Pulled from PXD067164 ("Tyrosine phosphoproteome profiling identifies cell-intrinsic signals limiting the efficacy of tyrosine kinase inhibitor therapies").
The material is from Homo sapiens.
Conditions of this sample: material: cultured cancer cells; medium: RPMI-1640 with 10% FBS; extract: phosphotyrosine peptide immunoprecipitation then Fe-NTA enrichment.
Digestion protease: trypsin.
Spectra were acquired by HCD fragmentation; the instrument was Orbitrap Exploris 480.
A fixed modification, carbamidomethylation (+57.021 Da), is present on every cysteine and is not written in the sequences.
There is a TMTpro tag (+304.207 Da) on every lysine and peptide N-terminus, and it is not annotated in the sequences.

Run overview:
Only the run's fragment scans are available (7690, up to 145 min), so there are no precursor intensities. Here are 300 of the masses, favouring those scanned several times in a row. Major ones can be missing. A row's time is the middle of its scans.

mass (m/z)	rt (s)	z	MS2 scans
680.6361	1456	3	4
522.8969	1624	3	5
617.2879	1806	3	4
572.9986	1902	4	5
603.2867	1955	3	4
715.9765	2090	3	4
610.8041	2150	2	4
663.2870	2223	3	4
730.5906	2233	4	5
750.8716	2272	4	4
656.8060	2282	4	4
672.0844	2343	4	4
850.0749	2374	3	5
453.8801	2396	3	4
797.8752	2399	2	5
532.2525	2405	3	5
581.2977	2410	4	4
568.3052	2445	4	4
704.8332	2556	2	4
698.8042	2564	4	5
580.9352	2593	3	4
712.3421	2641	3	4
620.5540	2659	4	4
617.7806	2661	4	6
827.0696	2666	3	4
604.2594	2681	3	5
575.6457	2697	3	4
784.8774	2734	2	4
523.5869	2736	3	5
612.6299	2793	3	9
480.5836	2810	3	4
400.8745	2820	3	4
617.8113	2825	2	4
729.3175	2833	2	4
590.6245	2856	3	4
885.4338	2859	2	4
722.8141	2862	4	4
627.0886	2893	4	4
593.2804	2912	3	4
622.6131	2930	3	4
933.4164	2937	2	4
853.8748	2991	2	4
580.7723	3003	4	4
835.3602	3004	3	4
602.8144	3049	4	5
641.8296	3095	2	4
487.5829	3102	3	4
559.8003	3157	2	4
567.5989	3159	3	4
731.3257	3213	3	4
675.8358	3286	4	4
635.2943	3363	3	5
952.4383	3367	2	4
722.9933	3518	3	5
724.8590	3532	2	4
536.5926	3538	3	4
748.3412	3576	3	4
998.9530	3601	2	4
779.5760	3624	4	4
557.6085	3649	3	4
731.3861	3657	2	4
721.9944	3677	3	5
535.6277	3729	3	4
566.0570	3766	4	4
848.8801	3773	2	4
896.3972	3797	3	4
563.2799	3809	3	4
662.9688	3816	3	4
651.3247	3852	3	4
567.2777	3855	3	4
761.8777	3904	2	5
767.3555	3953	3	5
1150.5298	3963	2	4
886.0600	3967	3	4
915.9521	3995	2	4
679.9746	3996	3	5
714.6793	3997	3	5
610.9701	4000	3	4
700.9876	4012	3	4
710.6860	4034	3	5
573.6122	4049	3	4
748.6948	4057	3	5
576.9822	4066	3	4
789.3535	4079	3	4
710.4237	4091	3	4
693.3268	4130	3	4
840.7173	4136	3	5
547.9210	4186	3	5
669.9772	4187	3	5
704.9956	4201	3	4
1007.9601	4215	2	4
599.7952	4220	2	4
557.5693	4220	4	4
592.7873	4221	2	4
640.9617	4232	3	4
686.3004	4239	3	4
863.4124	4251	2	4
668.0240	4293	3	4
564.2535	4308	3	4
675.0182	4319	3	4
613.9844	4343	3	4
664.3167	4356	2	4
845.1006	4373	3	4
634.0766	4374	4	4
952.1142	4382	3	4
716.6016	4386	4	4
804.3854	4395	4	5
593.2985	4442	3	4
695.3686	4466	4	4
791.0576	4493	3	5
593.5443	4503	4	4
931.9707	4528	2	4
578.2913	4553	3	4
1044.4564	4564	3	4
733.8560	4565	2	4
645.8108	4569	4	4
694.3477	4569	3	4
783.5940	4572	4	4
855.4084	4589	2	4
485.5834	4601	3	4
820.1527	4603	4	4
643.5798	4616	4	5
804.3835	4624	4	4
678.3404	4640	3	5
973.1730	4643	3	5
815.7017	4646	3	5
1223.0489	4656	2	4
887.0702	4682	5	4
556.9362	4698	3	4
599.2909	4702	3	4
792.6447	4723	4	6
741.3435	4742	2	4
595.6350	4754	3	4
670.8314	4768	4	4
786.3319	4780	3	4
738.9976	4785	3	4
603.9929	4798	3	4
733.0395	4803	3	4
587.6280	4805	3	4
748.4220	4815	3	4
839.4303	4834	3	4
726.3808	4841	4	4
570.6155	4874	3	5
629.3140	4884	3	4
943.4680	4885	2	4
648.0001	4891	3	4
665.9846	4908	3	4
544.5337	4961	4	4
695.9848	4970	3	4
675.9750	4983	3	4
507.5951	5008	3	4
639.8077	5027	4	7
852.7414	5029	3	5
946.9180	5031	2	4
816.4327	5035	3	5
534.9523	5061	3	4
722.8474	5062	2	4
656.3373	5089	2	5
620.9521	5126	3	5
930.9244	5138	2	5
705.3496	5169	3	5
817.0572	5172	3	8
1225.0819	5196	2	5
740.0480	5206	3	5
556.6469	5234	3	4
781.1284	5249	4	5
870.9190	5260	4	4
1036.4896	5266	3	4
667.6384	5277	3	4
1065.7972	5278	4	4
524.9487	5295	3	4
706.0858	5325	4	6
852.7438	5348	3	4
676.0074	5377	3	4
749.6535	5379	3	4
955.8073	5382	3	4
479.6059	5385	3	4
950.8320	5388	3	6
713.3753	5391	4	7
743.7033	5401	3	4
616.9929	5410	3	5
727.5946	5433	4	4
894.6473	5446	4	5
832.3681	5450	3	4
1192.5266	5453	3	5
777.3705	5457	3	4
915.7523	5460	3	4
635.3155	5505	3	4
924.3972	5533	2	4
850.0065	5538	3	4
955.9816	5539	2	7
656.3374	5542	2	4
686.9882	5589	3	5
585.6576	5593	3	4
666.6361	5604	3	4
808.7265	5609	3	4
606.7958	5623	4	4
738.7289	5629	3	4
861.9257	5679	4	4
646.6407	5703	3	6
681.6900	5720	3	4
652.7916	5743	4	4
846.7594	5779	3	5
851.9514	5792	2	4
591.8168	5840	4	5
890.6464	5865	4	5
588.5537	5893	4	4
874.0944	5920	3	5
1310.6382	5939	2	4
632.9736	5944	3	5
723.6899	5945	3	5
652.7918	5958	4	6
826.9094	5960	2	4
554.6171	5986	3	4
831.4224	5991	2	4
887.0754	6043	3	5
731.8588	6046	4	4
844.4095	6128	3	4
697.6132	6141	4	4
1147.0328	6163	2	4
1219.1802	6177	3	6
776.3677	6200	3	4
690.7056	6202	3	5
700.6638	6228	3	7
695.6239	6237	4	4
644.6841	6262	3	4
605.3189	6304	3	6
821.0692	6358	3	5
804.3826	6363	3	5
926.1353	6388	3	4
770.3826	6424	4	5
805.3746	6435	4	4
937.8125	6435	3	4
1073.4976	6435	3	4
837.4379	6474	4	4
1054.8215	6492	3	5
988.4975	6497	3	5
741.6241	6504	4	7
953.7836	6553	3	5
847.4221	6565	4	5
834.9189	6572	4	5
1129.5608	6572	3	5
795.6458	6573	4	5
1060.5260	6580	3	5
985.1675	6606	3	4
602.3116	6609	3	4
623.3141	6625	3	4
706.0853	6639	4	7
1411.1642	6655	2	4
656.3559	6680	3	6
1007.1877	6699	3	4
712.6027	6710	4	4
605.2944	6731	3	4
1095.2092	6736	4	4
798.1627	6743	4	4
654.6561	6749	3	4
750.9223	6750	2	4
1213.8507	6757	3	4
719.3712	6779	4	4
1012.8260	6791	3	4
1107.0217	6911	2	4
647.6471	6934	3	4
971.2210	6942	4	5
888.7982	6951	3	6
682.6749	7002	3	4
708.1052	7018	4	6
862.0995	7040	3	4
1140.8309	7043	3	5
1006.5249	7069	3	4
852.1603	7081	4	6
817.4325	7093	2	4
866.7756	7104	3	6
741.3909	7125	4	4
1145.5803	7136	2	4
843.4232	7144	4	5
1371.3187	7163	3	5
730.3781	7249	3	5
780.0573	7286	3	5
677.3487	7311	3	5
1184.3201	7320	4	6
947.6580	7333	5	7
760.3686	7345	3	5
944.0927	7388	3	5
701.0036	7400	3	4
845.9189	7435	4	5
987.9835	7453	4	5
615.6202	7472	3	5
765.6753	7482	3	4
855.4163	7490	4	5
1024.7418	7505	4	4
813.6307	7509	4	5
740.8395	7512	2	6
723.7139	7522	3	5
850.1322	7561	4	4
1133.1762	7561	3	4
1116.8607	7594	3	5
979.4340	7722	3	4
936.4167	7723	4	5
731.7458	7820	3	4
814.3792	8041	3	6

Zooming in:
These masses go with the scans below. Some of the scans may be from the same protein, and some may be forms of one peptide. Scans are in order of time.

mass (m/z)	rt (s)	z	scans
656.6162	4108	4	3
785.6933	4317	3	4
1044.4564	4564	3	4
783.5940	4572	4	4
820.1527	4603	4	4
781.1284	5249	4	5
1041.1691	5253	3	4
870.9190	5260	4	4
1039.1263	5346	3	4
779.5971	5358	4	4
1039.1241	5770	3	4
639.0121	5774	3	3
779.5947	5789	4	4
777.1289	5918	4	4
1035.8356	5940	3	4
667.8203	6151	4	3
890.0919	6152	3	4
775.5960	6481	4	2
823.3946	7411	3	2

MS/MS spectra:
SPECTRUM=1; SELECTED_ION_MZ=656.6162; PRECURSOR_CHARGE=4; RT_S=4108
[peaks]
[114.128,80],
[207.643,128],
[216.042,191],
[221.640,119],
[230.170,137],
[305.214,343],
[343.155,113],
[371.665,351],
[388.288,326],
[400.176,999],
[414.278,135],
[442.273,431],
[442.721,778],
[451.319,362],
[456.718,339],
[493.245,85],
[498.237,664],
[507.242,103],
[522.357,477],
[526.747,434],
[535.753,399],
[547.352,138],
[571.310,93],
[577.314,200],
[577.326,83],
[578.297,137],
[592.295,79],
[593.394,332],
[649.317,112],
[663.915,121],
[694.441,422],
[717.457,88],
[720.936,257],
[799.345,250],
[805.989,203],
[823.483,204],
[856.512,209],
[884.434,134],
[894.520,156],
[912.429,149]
Matched peaks:
y1 +K 451.319
y2 +A 522.357
y3 +A 593.394
y4 +T 694.441
y5 +E 823.483
y6 +A 894.520
y7(2+) +K 663.915
y8(2+) +N 720.936
y10(2+) +GL 805.989
y11(2+) +T 856.512
b1 +H 442.273
b1(2+) 221.640
b2(2+) +Y(ph) 343.155
b3(2+) +G 371.665
b4 +G 799.345
b4(2+) 400.176
b5 +L 912.429
b5(2+) 456.718
b6(2+) +T 507.242
b7(2+) +G 535.753
b8(2+) +L 592.295
b9(2+) +N 649.317
b10(3+) +K 577.314
b6-18(2+) 498.237
b7-18(2+) 526.747
a1 414.278
a5 884.434
int. NK 547.352
int. GLNK 717.457
immonium Y(ph) 216.042
intact tag 305.214
Proposed peptide: HY(ph)GGLTGLNKAETAAK
Estimated confidence: 0.99

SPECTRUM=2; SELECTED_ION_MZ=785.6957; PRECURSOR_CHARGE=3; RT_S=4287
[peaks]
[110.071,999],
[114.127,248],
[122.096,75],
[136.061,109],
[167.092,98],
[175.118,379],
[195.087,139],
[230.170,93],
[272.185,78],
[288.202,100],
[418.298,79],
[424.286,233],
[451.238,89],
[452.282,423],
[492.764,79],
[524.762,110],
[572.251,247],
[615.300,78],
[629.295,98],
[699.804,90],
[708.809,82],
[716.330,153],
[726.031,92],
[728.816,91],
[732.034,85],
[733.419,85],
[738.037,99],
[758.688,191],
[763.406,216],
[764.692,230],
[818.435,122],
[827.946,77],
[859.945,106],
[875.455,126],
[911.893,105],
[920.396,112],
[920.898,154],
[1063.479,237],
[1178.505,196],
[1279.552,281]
Matched peaks:
y1 +R 175.118
y2 +L 288.202
y7 733.419
y9 +SY(ph) 1063.479
y10 +D 1178.505
y11 +T 1279.552
y12(2+) +H 708.809
b1 +F 452.282
y12-18(2+) 699.804
b5-64 818.435
b6-64 875.455
a1 424.286
int. GH-28 167.092
int. GH 195.087
immonium H 110.071
Proposed peptide: FPM(ox)ADGHTDSY(ph)STSAVLR
Estimated confidence: 0.90

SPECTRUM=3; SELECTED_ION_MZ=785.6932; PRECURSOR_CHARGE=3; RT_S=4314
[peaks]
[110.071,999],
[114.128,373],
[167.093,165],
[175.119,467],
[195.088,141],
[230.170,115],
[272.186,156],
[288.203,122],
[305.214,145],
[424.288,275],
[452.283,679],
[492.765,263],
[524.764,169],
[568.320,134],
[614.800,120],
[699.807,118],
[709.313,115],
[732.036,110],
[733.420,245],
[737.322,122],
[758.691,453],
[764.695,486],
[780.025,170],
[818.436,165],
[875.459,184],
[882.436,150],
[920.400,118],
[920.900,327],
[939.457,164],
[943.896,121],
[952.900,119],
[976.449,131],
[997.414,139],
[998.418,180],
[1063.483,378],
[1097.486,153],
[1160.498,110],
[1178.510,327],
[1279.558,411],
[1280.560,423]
The same precursor as scan 2 and at about the same time. The peaks in common include that scan's b1, y1, y2, y7, y9, y10 and y11.
Matched peaks:
y1 +R 175.119
y2 +L 288.203
y7 733.420
y8 +Y(ph) 976.449
y9 +S 1063.483
y10 +D 1178.510
y11 +T 1279.558
y13(2+) +GH 737.322
b1 +F 452.283
b5 882.436
b6 +G 939.457
y10-18 1160.498
y12-18(2+) 699.807
b5-64 818.436
b6-64 875.459
a1 424.288
parent-17(3+) 780.025
int. GH-28 167.093
int. GH 195.088
immonium H 110.071
intact tag 305.214
y11 isotope 1280.560
Proposed peptide: FPM(ox)ADGHTDSY(ph)STSAVLR
Estimated confidence: 0.99

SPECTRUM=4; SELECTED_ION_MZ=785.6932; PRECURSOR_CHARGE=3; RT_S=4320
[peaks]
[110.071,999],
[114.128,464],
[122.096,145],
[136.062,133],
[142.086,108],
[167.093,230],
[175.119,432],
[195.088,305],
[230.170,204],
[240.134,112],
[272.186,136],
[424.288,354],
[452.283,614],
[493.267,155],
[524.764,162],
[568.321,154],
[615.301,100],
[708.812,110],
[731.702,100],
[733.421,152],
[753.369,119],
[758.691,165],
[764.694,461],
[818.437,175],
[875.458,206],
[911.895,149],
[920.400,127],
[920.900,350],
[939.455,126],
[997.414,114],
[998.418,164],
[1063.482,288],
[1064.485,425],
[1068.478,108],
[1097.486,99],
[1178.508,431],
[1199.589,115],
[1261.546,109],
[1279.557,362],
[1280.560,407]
Same precursor as scan 3 and at about the same time. Shared peaks include scan 3's b1, b6, y1, y7, y9, y10 and y11.
Matched peaks:
y1 +R 175.119
y7 733.421
y9 +SY(ph) 1063.482
y10 +D 1178.508
y11 +T 1279.557
y12(2+) +H 708.812
b1 +F 452.283
b6 939.455
y11-18 1261.546
b5-64 818.437
b6-64 875.458
a1 424.288
int. GH-28 167.093
int. GH 195.088
immonium H 110.071
y11 isotope 1280.560
Proposed peptide: FPM(ox)ADGHTDSY(ph)STSAVLR
Estimated confidence: 0.90

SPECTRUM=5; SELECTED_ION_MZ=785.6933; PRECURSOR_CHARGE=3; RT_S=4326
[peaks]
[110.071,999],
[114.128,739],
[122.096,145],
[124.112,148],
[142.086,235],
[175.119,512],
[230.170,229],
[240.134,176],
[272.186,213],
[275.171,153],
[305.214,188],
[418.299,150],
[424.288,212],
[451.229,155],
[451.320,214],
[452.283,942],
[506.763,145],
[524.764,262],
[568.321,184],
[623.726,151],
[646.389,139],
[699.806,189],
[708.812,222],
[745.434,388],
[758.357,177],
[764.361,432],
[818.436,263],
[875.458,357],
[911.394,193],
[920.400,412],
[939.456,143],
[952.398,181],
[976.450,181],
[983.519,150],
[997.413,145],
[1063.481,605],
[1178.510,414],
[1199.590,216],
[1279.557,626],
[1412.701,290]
Same precursor as scan 3 and at about the same time. The peaks in common include that scan's b1, b6, y1, y8, y9, y10 and y11.
Matched peaks:
y1 +R 175.119
y6 646.389
y8 +Y(ph)S 976.450
y9 +S 1063.481
y10 +D 1178.510
y11 +T 1279.557
y12(2+) +H 708.812
y17(2+) 952.398
b1 +F 452.283
b6 939.456
y12-18(2+) 699.806
y17-64(2+) 920.400
b5-64 818.436
b6-64 875.458
a1 424.288
parent-64(3+) 764.361
immonium H 110.071
intact tag 305.214
Proposed peptide: FPM(ox)ADGHTDSY(ph)STSAVLR
Estimated confidence: 0.90

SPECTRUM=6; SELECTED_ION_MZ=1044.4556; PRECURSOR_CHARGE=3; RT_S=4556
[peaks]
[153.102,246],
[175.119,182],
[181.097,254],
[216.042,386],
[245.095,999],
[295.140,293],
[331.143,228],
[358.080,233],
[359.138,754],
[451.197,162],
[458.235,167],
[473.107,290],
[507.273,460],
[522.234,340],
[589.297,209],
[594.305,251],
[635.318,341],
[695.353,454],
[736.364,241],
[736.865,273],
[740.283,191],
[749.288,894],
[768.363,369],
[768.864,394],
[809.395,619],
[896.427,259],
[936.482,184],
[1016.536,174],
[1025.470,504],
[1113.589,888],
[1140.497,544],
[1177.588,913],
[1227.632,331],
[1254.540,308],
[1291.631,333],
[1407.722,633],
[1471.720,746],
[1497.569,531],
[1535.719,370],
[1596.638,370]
Matched peaks:
y1 +R 175.119
y3 +M(ox)E 451.197
y4 +A 522.234
y5 +L 635.318
y8 +STL 936.482
y11 +PGS 1177.588
y11(2+) 589.297
y12 +N 1291.631
y14 +PM(ox) 1535.719
y14(2+) 768.363
b2 +SD 507.273
b3 +S 594.305
b4 +T 695.353
b5 +N 809.395
b6 +S 896.427
b7 +E 1025.470
b8 +D 1140.497
b9 +N 1254.540
b10 +Y(ph) 1497.569
b11 +V 1596.638
y4-64 458.235
y10-64 1016.536
y11-64 1113.589
y12-64 1227.632
y14-64 1471.720
y14-64(2+) 736.364
int. PM(ox) 245.095
int. NY(ph) 358.080
int. PM(ox)N 359.138
int. DNY(ph) 473.107
immonium Y(ph) 216.042
y14-64(2+) isotope 736.865
y14(2+) isotope 768.864
Proposed peptide: SDSTNSEDNY(ph)VPM(ox)NPGSSTLLAM(ox)ER
Estimated confidence: 0.99

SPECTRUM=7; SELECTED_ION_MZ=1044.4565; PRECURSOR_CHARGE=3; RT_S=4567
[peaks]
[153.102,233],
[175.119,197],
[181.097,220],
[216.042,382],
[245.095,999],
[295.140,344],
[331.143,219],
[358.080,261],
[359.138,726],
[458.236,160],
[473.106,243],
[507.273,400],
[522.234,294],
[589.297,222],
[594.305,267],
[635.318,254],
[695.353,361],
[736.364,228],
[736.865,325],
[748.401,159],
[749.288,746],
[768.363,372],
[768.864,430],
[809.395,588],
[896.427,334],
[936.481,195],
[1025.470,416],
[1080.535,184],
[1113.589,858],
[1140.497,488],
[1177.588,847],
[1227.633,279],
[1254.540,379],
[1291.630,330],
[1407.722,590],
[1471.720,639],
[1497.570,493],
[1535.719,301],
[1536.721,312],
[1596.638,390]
Same precursor as scan 6 and at about the same time. Recurring here: scan 6's y4, y5, y8, y11, y11(2+), y12, y14 and y14(2+).
Matched peaks:
y1 +R 175.119
y4 +AM(ox)E 522.234
y5 +L 635.318
y6 +L 748.401
y8 +ST 936.481
y10 +GS 1080.535
y11 +P 1177.588
y11(2+) 589.297
y12 +N 1291.630
y14 +PM(ox) 1535.719
y14(2+) 768.363
b2 +SD 507.273
b3 +S 594.305
b4 +T 695.353
b5 +N 809.395
b6 +S 896.427
b7 +E 1025.470
b8 +D 1140.497
b9 +N 1254.540
b10 +Y(ph) 1497.570
b11 +V 1596.638
y4-64 458.236
y11-64 1113.589
y12-64 1227.633
y14-64 1471.720
y14-64(2+) 736.364
int. PM(ox) 245.095
int. NY(ph) 358.080
int. PM(ox)N 359.138
int. DNY(ph) 473.106
immonium Y(ph) 216.042
y14-64(2+) isotope 736.865
y14(2+) isotope 768.864
y14 isotope 1536.721
Proposed peptide: SDSTNSEDNY(ph)VPM(ox)NPGSSTLLAM(ox)ER
Estimated confidence: 0.99

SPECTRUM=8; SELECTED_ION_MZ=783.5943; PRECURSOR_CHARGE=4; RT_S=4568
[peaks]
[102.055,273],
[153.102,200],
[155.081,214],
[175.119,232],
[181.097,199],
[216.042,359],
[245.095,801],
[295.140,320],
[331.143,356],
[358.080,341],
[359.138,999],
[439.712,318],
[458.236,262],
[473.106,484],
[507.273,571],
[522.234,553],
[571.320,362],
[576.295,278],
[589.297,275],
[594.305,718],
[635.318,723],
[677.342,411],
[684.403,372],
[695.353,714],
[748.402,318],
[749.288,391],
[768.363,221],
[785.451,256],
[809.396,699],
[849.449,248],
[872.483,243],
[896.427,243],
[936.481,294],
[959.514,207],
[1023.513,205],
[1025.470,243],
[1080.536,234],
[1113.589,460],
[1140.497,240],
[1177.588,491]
The same neutral mass as scan 7, in a different charge state and at about the same time. Recurring here: scan 7's y4, y5, y6, y8, y10, y11, y11(2+) and y14(2+).
Matched peaks:
y1 +R 175.119
y4 +AM(ox)E 522.234
y5 +L 635.318
y6 +L 748.402
y7 +T 849.449
y8 +S 936.481
y9 +S 1023.513
y10 +G 1080.536
y11 +P 1177.588
y11(2+) 589.297
y14(2+) +PM(ox)N 768.363
b2 +SD 507.273
b3 +S 594.305
b4 +T 695.353
b5 +N 809.396
b6 +S 896.427
b7 +E 1025.470
b8 +D 1140.497
y4-64 458.236
y5-64 571.320
y6-64 684.403
y7-64 785.451
y8-64 872.483
y9-64 959.514
y11-64 1113.589
b3-18 576.295
b4-18 677.342
int. PG 155.081
int. PM(ox) 245.095
int. NY(ph) 358.080
int. PM(ox)N 359.138
int. DNY(ph) 473.106
immonium E 102.055
immonium Y(ph) 216.042
Proposed peptide: SDSTNSEDNY(ph)VPM(ox)NPGSSTLLAM(ox)ER
Estimated confidence: 0.99

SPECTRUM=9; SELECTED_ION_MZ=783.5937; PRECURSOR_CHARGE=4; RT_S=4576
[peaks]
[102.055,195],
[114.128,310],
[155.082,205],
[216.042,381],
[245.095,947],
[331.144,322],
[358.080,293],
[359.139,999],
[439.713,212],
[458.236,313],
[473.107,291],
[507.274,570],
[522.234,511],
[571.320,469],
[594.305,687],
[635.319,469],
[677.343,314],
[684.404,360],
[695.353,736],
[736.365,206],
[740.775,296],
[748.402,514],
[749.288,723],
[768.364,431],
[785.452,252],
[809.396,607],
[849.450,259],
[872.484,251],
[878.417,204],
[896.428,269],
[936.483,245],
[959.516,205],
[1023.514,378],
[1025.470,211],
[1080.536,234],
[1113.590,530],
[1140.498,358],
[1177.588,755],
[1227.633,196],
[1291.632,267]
The same neutral mass as scan 6, at another charge and at about the same time. Recurring here: scan 6's b7, b8, y4, y5, y8, y11, y12 and y14(2+).
Matched peaks:
y4 522.234
y5 +L 635.319
y6 +L 748.402
y7 +T 849.450
y8 +S 936.483
y9 +S 1023.514
y10 +G 1080.536
y11 +P 1177.588
y12 +N 1291.632
y14(2+) +PM(ox) 768.364
b2 +SD 507.274
b3 +S 594.305
b4 +T 695.353
b5 +N 809.396
b6 +S 896.428
b7 +E 1025.470
b8 +D 1140.498
y4-64 458.236
y5-64 571.320
y6-64 684.404
y7-64 785.452
y8-64 872.484
y9-64 959.516
y11-64 1113.590
y12-64 1227.633
y14-64(2+) 736.365
b4-18 677.343
b6-18 878.417
int. PG 155.082
int. PM(ox) 245.095
int. NY(ph) 358.080
int. PM(ox)N 359.139
int. DNY(ph) 473.107
immonium E 102.055
immonium Y(ph) 216.042
Proposed peptide: SDSTNSEDNY(ph)VPM(ox)NPGSSTLLAM(ox)ER
Estimated confidence: 0.99

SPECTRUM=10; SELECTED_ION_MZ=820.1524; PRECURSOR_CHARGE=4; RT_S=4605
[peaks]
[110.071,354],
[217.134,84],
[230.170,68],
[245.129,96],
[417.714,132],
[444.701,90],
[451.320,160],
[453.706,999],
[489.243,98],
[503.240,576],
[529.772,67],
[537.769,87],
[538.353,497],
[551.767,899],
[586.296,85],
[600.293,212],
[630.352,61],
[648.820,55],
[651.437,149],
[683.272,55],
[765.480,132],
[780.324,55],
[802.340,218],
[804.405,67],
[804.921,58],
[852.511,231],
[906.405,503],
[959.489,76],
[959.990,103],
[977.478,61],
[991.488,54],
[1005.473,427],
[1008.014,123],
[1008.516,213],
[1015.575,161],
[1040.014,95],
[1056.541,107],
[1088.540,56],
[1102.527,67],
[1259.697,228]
Matched peaks:
y1 +K 451.320
y2 +S 538.353
y3 +I 651.437
y4 +N 765.480
y5 +S 852.511
y6 +Y 1015.575
y8 +PF 1259.697
y8(2+) 630.352
y11(2+) +PDH 804.921
y14(2+) +PM(ox)E 991.488
y15(2+) +P 1040.014
y16(2+) +P 1088.540
b4 906.405
b4(2+) 453.706
b5 +V 1005.473
b5(2+) 503.240
b6 +P 1102.527
b6(2+) 551.767
b7(2+) +P 600.293
b8(2+) +P 648.820
y14-64(2+) 959.489
y15-64(2+) 1008.014
y16-64(2+) 1056.541
b4-18(2+) 444.701
a5 977.478
int. PF-28 217.134
int. PF 245.129
int. PPM(ox)EPD 683.272
immonium H 110.071
y14-64(2+) isotope 959.990
y15-64(2+) isotope 1008.516
Proposed peptide: RSY(ph)DVPPPPM(ox)EPDHPFYSNISK
Estimated confidence: 0.99

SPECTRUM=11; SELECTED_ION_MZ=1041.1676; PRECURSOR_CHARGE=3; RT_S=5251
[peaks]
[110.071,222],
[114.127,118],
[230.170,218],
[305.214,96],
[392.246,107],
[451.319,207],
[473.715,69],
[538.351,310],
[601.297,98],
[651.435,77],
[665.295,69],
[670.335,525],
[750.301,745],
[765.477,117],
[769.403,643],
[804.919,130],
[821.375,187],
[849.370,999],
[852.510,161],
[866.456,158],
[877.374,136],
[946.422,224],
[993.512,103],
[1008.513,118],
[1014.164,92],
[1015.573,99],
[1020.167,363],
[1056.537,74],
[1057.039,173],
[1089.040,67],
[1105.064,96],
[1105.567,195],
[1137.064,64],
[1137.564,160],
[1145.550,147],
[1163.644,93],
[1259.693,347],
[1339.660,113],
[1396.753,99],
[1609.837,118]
Compared with scan 10, this peptide measures about 156.10 Da lighter. The peaks in common include that scan's y1, y2, y3, y4, y5, y6, y8 and y11(2+). Shifted by that mass: that scan's b4 to 750.301 (b3 here), b5 to 849.370 (b4 here), b6 to 946.422 (b5 here).
Matched peaks:
y1 +K 451.319
y2 +S 538.351
y3 +I 651.435
y4 +N 765.477
y5 +S 852.510
y6 +Y 1015.573
y8 +PF 1259.693
y9 +H 1396.753
y11(2+) +PD 804.919
y17(2+) 1137.064
b1 +S 392.246
b3 +Y(ph)D 750.301
b4 +V 849.370
b5 +P 946.422
y17-64(2+) 1105.064
a4 821.375
parent-98(3+) 1008.513
int. PPPPM(ox)E 665.295
immonium H 110.071
intact tag 305.214
y17-64(2+) isotope 1105.567
y17(2+) isotope 1137.564
Proposed peptide: SY(ph)DVPPPPM(ox)EPDHPFYSNISK
Estimated confidence: 0.99

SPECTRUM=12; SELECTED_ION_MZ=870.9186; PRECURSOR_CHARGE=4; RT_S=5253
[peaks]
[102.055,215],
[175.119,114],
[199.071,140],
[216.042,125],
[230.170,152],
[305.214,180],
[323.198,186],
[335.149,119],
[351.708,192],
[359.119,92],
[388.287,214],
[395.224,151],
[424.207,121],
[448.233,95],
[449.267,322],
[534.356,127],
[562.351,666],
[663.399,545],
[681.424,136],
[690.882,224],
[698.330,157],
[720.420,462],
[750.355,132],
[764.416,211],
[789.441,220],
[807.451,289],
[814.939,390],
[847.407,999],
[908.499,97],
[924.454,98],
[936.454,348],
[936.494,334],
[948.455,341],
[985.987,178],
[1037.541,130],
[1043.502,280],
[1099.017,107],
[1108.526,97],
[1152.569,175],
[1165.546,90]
Matched peaks:
y1 +R 175.119
y2 +C 335.149
y3 +L 448.233
y6 +SNT 750.355
y7 +P 847.407
y7(2+) 424.207
y8 +T 948.455
y9(2+) +K 690.882
y10(2+) +F 764.416
y11(2+) +T 814.939
y12(2+) +Y(ph) 936.454
y13(2+) +V 985.987
y14(2+) +D 1043.502
b2 +GS 449.267
b3 +L 562.351
b4 +T 663.399
b5 +G 720.420
b6 +S 807.451
b7 +E 936.494
b8 +T 1037.541
b9 +D 1152.569
y15-18(2+) 1099.017
b6-18 789.441
a3 534.356
a7 908.499
int. DNE 359.119
int. TFK 681.424
int. Y(ph)TFK 924.454
immonium E 102.055
immonium Y(ph) 216.042
intact tag 305.214
Proposed peptide: GSLTGSETDNEDVY(ph)TFKTPSNTLCR
Estimated confidence: 0.98

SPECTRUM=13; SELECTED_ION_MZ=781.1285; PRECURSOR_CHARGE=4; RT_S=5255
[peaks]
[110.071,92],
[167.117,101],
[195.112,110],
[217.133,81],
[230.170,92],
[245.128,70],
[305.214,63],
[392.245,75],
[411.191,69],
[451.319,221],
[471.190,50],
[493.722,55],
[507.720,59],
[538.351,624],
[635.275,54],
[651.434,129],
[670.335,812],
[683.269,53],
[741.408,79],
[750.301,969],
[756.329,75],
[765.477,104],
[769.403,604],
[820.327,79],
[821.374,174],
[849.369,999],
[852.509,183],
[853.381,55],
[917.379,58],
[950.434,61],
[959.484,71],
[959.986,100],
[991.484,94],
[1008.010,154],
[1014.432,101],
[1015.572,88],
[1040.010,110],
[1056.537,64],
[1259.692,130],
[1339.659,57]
The same neutral mass as scan 11, in a different charge state and at about the same time. Recurring here: that scan's b4, y1, y2, y3, y4, y5, y6 and y8.
Matched peaks:
y1 +K 451.319
y2 +S 538.351
y3 +I 651.434
y4 +N 765.477
y5 +S 852.509
y6 +Y 1015.572
y8 +PF 1259.692
y14(2+) 991.484
y15(2+) +P 1040.010
b1 +S 392.245
b2 +Y(ph) 635.275
b3 +D 750.301
b4 +V 849.369
y14-64(2+) 959.484
y15-64(2+) 1008.010
a4 821.374
int. PP-28 167.117
int. PP 195.112
int. PF-28 217.133
int. PF 245.128
int. PPM(ox)E 471.190
int. PPM(ox)EPD 683.269
immonium H 110.071
intact tag 305.214
y14-64(2+) isotope 959.986
Proposed peptide: SY(ph)DVPPPPM(ox)EPDHPFYSNISK
Estimated confidence: 0.98

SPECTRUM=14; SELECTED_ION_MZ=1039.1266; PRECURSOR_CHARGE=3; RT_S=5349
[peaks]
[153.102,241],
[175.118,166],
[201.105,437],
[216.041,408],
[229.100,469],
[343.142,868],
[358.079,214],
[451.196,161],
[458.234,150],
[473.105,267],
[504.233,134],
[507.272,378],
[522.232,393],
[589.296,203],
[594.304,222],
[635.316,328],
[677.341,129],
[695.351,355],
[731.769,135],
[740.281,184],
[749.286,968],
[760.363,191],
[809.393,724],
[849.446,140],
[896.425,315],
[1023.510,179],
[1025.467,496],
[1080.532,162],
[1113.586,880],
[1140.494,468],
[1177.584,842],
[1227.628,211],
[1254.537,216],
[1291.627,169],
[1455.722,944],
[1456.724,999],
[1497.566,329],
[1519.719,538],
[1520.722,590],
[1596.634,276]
Compared with scan 6, the neutral mass is about 15.99 Da lighter. Shared peaks include that scan's b11, y1, y3, y4, y5, y11, y11(2+) and y12. Moved by the same mass, divided by the ion's charge: scan 6's y14 to 1519.719, y14(2+) to 760.363.
Matched peaks:
y1 +R 175.118
y3 +M(ox)E 451.196
y4 +A 522.232
y5 +L 635.316
y7 +TL 849.446
y9 +SS 1023.510
y10 +G 1080.532
y11 +P 1177.584
y11(2+) 589.296
y12 +N 1291.627
y14 +PM 1519.719
y14(2+) 760.363
b2 +SD 507.272
b3 +S 594.304
b4 +T 695.351
b5 +N 809.393
b6 +S 896.425
b7 +E 1025.467
b8 +D 1140.494
b9 +N 1254.537
b10 +Y(ph) 1497.566
b11 +V 1596.634
y4-64 458.234
y11-64 1113.586
y12-64 1227.628
y14-64 1455.722
b4-18 677.341
int. PM-28 201.105
int. PM 229.100
int. PMN 343.142
int. NY(ph) 358.079
int. DNY(ph) 473.105
immonium Y(ph) 216.041
y14-64 isotope 1456.724
y14 isotope 1520.722
Proposed peptide: SDSTNSEDNY(ph)VPMNPGSSTLLAM(ox)ER
Estimated confidence: 0.99

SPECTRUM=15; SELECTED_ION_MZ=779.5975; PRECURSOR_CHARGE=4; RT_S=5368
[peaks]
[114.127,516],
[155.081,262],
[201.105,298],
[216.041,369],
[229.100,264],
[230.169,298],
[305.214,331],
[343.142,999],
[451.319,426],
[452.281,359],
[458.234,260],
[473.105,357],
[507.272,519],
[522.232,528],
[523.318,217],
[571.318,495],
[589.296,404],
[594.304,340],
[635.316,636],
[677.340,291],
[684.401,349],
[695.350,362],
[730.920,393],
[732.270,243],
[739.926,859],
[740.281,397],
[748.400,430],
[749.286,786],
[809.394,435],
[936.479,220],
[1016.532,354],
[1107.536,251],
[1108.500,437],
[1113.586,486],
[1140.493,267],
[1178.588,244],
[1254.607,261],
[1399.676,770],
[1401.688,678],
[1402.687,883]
The same neutral mass as scan 14, at another charge and at about the same time. The peaks in common include scan 14's b2, b3, b4, b5, b8, y4, y5 and y11(2+).
Matched peaks:
y4 522.232
y5 +L 635.316
y6 +L 748.400
y8 +ST 936.479
y11(2+) +PGS 589.296
b2 +SD 507.272
b3 +S 594.304
b4 +T 695.350
b5 +N 809.394
b8 +SED 1140.493
y4-64 458.234
y5-64 571.318
y6-64 684.401
y10-64 1016.532
y11-64 1113.586
b4-18 677.340
int. PMN 343.142
int. DNY(ph) 473.105
immonium Y(ph) 216.041
intact tag 305.214
Proposed peptide: SDSTNSEDNY(ph)VPMNPGSSTLLAM(ox)ER
Estimated confidence: 0.90

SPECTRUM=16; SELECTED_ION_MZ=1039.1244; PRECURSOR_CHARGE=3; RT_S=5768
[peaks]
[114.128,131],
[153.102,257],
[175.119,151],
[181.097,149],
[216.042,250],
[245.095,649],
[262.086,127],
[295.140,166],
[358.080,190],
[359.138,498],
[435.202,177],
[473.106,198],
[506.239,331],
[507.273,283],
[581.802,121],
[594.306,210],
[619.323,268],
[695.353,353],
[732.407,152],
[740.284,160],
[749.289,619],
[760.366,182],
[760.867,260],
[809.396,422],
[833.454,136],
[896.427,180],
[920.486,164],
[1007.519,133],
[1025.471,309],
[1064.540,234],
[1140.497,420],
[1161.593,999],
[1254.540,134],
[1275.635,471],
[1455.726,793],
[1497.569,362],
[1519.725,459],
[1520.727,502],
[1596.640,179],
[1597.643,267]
The same precursor as scan 14, but 7 min later. A modification may sit on another residue here, which would move the fragments between the two sites. Shared peaks include that scan's b7, b8, b9, b10, b11, y1, y14 and y14(2+).
Matched peaks:
y1 +R 175.119
y3 +ME 435.202
y4 +A 506.239
y5 +L 619.323
y6 +L 732.407
y7 +T 833.454
y8 +S 920.486
y9 +S 1007.519
y10 +G 1064.540
y11 +P 1161.593
y12 +N 1275.635
y14 +PM(ox) 1519.725
y14(2+) 760.366
b2 +SD 507.273
b3 +S 594.306
b4 +T 695.353
b5 +N 809.396
b6 +S 896.427
b7 +E 1025.471
b8 +D 1140.497
b9 +N 1254.540
b10 +Y(ph) 1497.569
b11 +V 1596.640
y14-64 1455.726
int. PM(ox) 245.095
int. M(ox)N 262.086
int. NY(ph) 358.080
int. PM(ox)N 359.138
int. DNY(ph) 473.106
immonium Y(ph) 216.042
y14(2+) isotope 760.867
y14 isotope 1520.727
b11 isotope 1597.643
Proposed peptide: SDSTNSEDNY(ph)VPM(ox)NPGSSTLLAMER
Estimated confidence: 0.99

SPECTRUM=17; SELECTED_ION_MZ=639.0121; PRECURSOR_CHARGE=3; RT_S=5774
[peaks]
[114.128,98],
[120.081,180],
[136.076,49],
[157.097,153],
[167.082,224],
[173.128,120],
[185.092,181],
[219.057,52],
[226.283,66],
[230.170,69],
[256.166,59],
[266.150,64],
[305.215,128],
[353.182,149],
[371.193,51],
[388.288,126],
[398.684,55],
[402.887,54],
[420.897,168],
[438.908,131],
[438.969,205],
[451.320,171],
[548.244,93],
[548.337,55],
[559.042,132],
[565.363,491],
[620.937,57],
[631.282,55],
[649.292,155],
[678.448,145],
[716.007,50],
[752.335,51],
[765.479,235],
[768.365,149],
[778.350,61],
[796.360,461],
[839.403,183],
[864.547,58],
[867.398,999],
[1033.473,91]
Matched peaks:
y1 +K 451.320
y2 +N 565.363
y3 +L 678.448
y4 +S 765.479
y5 +V 864.547
b1 +Y(ph) 548.244
b2 +T 649.292
b3 +F 796.360
b4 +A 867.398
y2-17 548.337
b2-18 631.282
b3-18 778.350
b6-18 1033.473
a3 768.365
a4 839.403
int. PS-28 157.097
int. PS-18 167.082
int. PS 185.092
int. PSVS 371.193
immonium F 120.081
immonium Y 136.076
intact tag 305.215
Proposed peptide: Y(ph)TFAPSVSLNK
Estimated confidence: 0.99

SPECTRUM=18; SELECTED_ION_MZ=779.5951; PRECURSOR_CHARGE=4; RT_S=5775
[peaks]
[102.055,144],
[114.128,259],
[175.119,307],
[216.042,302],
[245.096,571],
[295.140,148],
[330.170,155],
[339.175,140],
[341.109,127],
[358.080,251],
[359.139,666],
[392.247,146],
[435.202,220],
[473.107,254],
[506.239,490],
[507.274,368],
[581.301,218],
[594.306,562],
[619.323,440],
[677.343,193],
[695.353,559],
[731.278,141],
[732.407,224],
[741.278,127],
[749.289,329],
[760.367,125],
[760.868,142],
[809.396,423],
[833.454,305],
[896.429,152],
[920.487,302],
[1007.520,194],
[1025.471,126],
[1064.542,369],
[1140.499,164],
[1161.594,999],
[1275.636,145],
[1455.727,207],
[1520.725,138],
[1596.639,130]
The same neutral mass as scan 16, in a different charge state and at about the same time. Shared peaks include scan 16's y6, y7, y8, y9, y10, y11, y12 and y14(2+).
Matched peaks:
y1 +R 175.119
y3 +ME 435.202
y4 +A 506.239
y5 +L 619.323
y6 +L 732.407
y7 +T 833.454
y8 +S 920.487
y9 +S 1007.520
y10 +G 1064.542
y11 +P 1161.594
y11(2+) 581.301
y12 +N 1275.636
y14(2+) +PM(ox) 760.367
b1 +S 392.247
b2 +D 507.274
b3 +S 594.306
b4 +T 695.353
b5 +N 809.396
b6 +S 896.429
b7 +E 1025.471
b8 +D 1140.499
b11 +NY(ph)V 1596.639
y14-64 1455.727
b4-18 677.343
int. PM(ox) 245.096
int. NY(ph) 358.080
int. PM(ox)N 359.139
int. DNY(ph) 473.107
immonium E 102.055
immonium Y(ph) 216.042
y14(2+) isotope 760.868
Proposed peptide: SDSTNSEDNY(ph)VPM(ox)NPGSSTLLAMER
Estimated confidence: 0.99

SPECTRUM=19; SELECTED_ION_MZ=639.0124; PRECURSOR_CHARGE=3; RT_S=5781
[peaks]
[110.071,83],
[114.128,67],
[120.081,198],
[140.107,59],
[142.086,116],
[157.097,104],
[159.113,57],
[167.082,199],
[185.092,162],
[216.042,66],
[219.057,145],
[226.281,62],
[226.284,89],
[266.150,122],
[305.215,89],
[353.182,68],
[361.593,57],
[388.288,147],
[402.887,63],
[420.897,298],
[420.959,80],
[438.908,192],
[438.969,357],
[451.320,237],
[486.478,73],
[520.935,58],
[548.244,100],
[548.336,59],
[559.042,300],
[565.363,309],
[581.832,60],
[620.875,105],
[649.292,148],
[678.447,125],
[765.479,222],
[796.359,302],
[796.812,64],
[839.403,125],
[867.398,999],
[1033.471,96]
Same precursor as scan 17 and at about the same time. Shared peaks include scan 17's b1, b2, b3, b4, y1, y2, y3 and y4.
Matched peaks:
y1 +K 451.320
y2 +N 565.363
y3 +L 678.447
y4 +S 765.479
b1 +Y(ph) 548.244
b2 +T 649.292
b3 +F 796.359
b4 +A 867.398
y2-17 548.336
b6-18 1033.471
a4 839.403
int. PS-28 157.097
int. PS-18 167.082
int. PS 185.092
immonium F 120.081
immonium Y(ph) 216.042
intact tag 305.215
Proposed peptide: Y(ph)TFAPSVSLNK
Estimated confidence: 0.99

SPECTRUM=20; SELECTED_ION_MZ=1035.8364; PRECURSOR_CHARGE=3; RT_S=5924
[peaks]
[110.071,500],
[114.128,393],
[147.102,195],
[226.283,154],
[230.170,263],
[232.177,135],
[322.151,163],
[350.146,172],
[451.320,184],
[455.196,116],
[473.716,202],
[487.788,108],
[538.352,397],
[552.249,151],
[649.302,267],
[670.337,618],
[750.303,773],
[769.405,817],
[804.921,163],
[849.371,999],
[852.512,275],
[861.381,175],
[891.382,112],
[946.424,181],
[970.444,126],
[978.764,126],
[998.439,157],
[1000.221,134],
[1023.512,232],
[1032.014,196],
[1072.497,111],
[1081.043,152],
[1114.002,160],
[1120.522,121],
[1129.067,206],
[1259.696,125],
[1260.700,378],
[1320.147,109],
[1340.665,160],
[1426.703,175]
Compared with scan 11, the neutral mass is about 15.99 Da lighter. Recurring here: scan 11's b3, b4, b5, y1, y2, y5, y8 and y11(2+). Moved by the same mass, divided by the ion's charge: that scan's y17(2+) to 1129.067.
Matched peaks:
y1 +K 451.320
y2 +S 538.352
y5 +SNI 852.512
y8 +PFY 1259.696
y11(2+) +PDH 804.921
y15(2+) 1032.014
y17(2+) +PP 1129.067
b3 +SY(ph)D 750.303
b4 +V 849.371
b5 +P 946.424
int. PDH 350.146
int. PPME 455.196
int. PPPME 552.249
int. PPPPME 649.302
immonium H 110.071
Proposed peptide: SY(ph)DVPPPPMEPDHPFYSNISK
Estimated confidence: 0.90

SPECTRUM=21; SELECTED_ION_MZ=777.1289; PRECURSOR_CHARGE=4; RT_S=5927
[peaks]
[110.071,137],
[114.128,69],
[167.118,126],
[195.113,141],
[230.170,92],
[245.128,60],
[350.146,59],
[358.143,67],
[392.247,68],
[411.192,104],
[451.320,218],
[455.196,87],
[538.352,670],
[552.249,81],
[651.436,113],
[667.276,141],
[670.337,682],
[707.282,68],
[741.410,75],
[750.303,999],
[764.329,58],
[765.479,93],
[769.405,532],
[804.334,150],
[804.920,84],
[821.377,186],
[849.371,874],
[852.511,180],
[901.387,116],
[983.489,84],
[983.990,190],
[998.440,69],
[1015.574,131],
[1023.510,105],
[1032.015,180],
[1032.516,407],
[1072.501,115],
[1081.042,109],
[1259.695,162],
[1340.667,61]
Same neutral mass as scan 20, in a different charge state and at about the same time. Recurring here: scan 20's b3, b4, y1, y2, y5, y8, y11(2+) and y15(2+).
Matched peaks:
y1 +K 451.320
y2 +S 538.352
y3 +I 651.436
y4 +N 765.479
y5 +S 852.511
y6 +Y 1015.574
y8 +PF 1259.695
y11(2+) +PDH 804.920
y14(2+) +PME 983.489
y15(2+) +P 1032.015
b1 +S 392.247
b3 +Y(ph)D 750.303
b4 +V 849.371
y15-17(2+) 1023.510
a4 821.377
int. PP-28 167.118
int. PP 195.113
int. PF 245.128
int. PDH 350.146
int. PME 358.143
int. PPME 455.196
int. PPPME 552.249
int. PPMEPD 667.276
int. PMEPDH 707.282
immonium H 110.071
y14(2+) isotope 983.990
y15(2+) isotope 1032.516
Proposed peptide: SY(ph)DVPPPPMEPDHPFYSNISK
Estimated confidence: 0.99

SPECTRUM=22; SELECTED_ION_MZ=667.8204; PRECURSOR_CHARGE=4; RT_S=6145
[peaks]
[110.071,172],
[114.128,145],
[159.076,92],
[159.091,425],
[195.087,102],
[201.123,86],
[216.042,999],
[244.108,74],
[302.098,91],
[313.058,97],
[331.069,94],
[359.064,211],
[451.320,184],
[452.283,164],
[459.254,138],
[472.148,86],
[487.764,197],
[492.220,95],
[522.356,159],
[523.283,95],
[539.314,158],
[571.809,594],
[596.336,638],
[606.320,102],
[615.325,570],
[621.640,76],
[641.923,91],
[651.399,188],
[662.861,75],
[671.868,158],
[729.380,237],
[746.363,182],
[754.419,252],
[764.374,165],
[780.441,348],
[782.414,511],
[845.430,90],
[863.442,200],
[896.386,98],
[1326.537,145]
Matched peaks:
y1 +K 451.320
y2 +A 522.356
y3 +E 651.399
y4 +E 780.441
y5(2+) +H 459.254
y6(2+) +G 487.764
y7(2+) +A 523.283
y8(2+) +P 571.809
y9(2+) +S 615.325
y10(2+) +L 671.868
y11(2+) +D 729.380
b1 +F 452.283
b2 +S 539.314
b3 +G 596.336
b4 +W 782.414
b8 1326.537
y9-18(2+) 606.320
y10-18(2+) 662.861
a4 754.419
int. GH 195.087
int. LS 201.123
int. GW 244.108
int. DAD 302.098
int. Y(ph)D-28 331.069
int. Y(ph)D 359.064
int. PAGHE 492.220
immonium H 110.071
immonium W 159.091
immonium Y(ph) 216.042
Proposed peptide: FSGWY(ph)DADLSPAGHEEAK
Estimated confidence: 0.99

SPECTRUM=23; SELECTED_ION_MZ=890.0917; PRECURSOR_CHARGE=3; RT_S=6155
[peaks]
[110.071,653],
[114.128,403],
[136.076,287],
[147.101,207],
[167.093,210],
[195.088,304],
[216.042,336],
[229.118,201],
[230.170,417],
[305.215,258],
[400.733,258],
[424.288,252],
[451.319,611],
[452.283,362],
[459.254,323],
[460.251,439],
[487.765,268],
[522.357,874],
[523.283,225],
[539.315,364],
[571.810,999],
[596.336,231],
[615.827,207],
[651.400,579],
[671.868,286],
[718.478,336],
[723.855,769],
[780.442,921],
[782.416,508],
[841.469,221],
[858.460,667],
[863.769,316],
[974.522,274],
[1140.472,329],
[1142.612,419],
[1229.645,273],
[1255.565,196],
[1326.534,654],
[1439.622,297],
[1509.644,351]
Same neutral mass as scan 22, in a different charge state and at about the same time. The peaks in common include that scan's y2, y3, y4, y5(2+), y6(2+), y7(2+), y8(2+) and y10(2+).
Matched peaks:
y1 +K 451.319
y2 +A 522.357
y3 +E 651.400
y4 +E 780.442
y5(2+) +H 459.254
y6 +G 974.522
y6(2+) 487.765
y7(2+) +A 523.283
y8 +P 1142.612
y8(2+) 571.810
y9 +S 1229.645
y10(2+) +L 671.868
b1 +F 452.283
b2 +S 539.315
b3 +G 596.336
b4 +W 782.416
b6 +Y(ph)D 1140.472
b8 +AD 1326.534
b9 +L 1439.622
a1 424.288
int. GH-28 167.093
int. GH 195.088
int. DL 229.118
immonium H 110.071
immonium Y 136.076
immonium Y(ph) 216.042
intact tag 305.215
Proposed peptide: FSGWY(ph)DADLSPAGHEEAK
Estimated confidence: 0.99

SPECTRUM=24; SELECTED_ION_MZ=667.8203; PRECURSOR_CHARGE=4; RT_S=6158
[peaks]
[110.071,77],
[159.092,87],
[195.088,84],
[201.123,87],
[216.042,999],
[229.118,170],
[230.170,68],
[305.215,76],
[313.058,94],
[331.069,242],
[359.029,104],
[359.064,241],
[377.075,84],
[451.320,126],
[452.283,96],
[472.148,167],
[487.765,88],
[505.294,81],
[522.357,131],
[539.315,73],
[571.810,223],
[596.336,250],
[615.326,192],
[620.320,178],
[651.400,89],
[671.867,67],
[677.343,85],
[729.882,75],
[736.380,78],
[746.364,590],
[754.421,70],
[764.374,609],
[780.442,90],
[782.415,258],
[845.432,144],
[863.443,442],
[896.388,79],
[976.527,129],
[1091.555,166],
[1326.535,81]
Same precursor as scan 22 and at about the same time. Shared peaks include that scan's y1, y2, y3, y4, y6(2+), y8(2+), y9(2+) and y10(2+).
Matched peaks:
y1 +K 451.320
y2 +A 522.357
y3 +E 651.400
y4 +E 780.442
y6(2+) +GH 487.765
y8(2+) +PA 571.810
y9(2+) +S 615.326
y10(2+) +L 671.867
b1 +F 452.283
b2 +S 539.315
b3 +G 596.336
b4 +W 782.415
b8 1326.535
a4 754.421
immonium H 110.071
immonium W 159.092
immonium Y(ph) 216.042
intact tag 305.215
Proposed peptide: FSGWY(ph)DADLSPAGHEEAK
Estimated confidence: 0.99

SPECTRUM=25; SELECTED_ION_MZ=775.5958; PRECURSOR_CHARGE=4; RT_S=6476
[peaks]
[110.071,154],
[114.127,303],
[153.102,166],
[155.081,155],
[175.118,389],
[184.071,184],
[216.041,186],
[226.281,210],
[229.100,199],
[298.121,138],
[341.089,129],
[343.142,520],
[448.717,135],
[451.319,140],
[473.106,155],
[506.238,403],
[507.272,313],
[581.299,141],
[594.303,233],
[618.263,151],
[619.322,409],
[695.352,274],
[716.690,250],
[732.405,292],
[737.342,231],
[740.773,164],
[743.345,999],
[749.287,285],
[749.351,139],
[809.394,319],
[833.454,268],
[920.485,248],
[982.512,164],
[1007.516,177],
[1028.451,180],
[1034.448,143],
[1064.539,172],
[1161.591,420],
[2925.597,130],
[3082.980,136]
Relative to scan 18, the neutral mass is about 16.00 Da lighter. The peaks in common include that scan's y5, y6, y7, y8, y9, y10, y11 and y11(2+).
Matched peaks:
y1 +R 175.118
y4 +AME 506.238
y5 +L 619.322
y6 +L 732.405
y7 +T 833.454
y8 +S 920.485
y9 +S 1007.516
y10 +G 1064.539
y11 +P 1161.591
y11(2+) 581.299
b2 +SD 507.272
b3 +S 594.303
b4 +T 695.352
b5 +N 809.394
int. PG 155.081
int. PM 229.100
int. PMN 343.142
int. DNY(ph) 473.106
immonium Y(ph) 216.041
Proposed peptide: SDSTNSEDNY(ph)VPMNPGSSTLLAMER
Estimated confidence: 0.98

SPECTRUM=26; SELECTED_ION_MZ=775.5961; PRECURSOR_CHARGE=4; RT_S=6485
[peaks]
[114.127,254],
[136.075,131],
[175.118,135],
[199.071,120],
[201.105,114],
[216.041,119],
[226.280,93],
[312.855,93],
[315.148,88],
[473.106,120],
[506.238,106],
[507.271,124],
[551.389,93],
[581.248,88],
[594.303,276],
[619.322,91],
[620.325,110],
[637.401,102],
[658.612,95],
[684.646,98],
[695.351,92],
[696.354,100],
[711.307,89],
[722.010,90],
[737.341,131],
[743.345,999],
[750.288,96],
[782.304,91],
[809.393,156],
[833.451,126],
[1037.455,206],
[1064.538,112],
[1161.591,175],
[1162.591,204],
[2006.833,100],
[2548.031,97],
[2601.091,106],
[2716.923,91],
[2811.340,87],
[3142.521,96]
The same precursor as scan 25 and at about the same time. Recurring here: that scan's b4, b5, y1, y4, y5, y7, y10 and y11.
Matched peaks:
y1 +R 175.118
y4 +AME 506.238
y5 +L 619.322
y7 +TL 833.451
y10 +GSS 1064.538
y11 +P 1161.591
b2 +SD 507.271
b3 +S 594.303
b4 +T 695.351
b5 +N 809.393
int. DNY(ph) 473.106
immonium Y 136.075
immonium Y(ph) 216.041
y11 isotope 1162.591
Proposed peptide: SDSTNSEDNY(ph)VPMNPGSSTLLAMER
Estimated confidence: 0.80
Competing matches: SDSTNS(ph)EDNYVPMNPGSSTLLAMER, 0.10
The doubt is over which residue is modified.

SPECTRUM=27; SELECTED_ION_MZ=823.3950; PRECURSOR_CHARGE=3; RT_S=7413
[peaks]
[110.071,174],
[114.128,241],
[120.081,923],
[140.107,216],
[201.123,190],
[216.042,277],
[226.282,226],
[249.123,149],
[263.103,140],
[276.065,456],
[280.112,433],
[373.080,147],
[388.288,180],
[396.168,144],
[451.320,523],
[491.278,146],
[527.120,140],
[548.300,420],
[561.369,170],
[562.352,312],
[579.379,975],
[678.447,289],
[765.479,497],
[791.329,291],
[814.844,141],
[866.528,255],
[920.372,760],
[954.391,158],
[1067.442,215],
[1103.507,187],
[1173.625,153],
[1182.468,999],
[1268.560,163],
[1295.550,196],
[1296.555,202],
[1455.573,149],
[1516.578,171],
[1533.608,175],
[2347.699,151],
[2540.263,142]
Matched peaks:
y1 +K 451.320
y2 +Q 579.379
y3 +V 678.447
y4 +S 765.479
y5 +T 866.528
y7 +CF 1173.625
b2 +DA 491.278
b3 +G 548.300
b4 +Y(ph) 791.329
b5 +E 920.372
b6 +F 1067.442
b7 +D 1182.468
b8 +I 1295.550
b9 +C 1455.573
y2-18 561.369
y2-17 562.352
int. FT 249.123
int. FD 263.103
int. Y(ph)E 373.080
immonium F 120.081
immonium Y(ph) 216.042
b8 isotope 1296.555
Proposed peptide: DAGY(ph)EFDICFTSVQK
Estimated confidence: 0.99

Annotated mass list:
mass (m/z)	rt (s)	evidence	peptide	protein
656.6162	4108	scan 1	HY(ph)GGLTGLNKAETAAK	PGAM1 (or a close relative)
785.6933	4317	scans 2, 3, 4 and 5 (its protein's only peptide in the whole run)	FPM(ox)ADGHTDSY(ph)STSAVLR	PPFIA1 (rests on one peptide)
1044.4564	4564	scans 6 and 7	SDSTNSEDNY(ph)VPM(ox)NPGSSTLLAM(ox)ER	GAB2
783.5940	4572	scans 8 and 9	SDSTNSEDNY(ph)VPM(ox)NPGSSTLLAM(ox)ER	GAB2
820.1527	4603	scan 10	RSY(ph)DVPPPPM(ox)EPDHPFYSNISK	PGAM1 (or a close relative)
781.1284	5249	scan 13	SY(ph)DVPPPPM(ox)EPDHPFYSNISK	PGAM1 (or a close relative)
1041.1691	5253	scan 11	SY(ph)DVPPPPM(ox)EPDHPFYSNISK	PGAM1 (or a close relative)
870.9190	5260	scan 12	GSLTGSETDNEDVY(ph)TFKTPSNTLCR	GAB2
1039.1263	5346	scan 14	SDSTNSEDNY(ph)VPMNPGSSTLLAM(ox)ER	GAB2
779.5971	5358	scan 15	SDSTNSEDNY(ph)VPMNPGSSTLLAM(ox)ER	GAB2
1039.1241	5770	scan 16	SDSTNSEDNY(ph)VPM(ox)NPGSSTLLAMER	GAB2
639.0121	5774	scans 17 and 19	Y(ph)TFAPSVSLNK	PDLIM7
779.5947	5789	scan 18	SDSTNSEDNY(ph)VPM(ox)NPGSSTLLAMER	GAB2
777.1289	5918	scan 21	SY(ph)DVPPPPMEPDHPFYSNISK	PGAM1 (or a close relative)
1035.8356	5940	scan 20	SY(ph)DVPPPPMEPDHPFYSNISK	PGAM1 (or a close relative)
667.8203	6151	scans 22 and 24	FSGWY(ph)DADLSPAGHEEAK	PGAM1
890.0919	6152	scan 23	FSGWY(ph)DADLSPAGHEEAK	PGAM1
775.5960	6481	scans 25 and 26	SDSTNSEDNY(ph)VPMNPGSSTLLAMER	GAB2
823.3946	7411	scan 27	DAGY(ph)EFDICFTSVQK	PGAM1

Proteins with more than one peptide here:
- Scans 1, 10, 11, 13, 20, 21, 22, 23, 24 and 27: 5 peptides of Phosphoglycerate mutase 1 (PGAM1, P18669). These scans cover residues 22-39, 47-61, 91-106 and 117-138 of its 254 residues. 3 of the peptides could also come from a close relative.
- Scans 6, 7, 8, 9, 12, 14, 15, 16, 18, 25 and 26: 2 peptides of GRB2-associated-binding protein 2 (GAB2, Q9UQC2). These scans cover residues 280-304 and 443-467 of its 676 residues.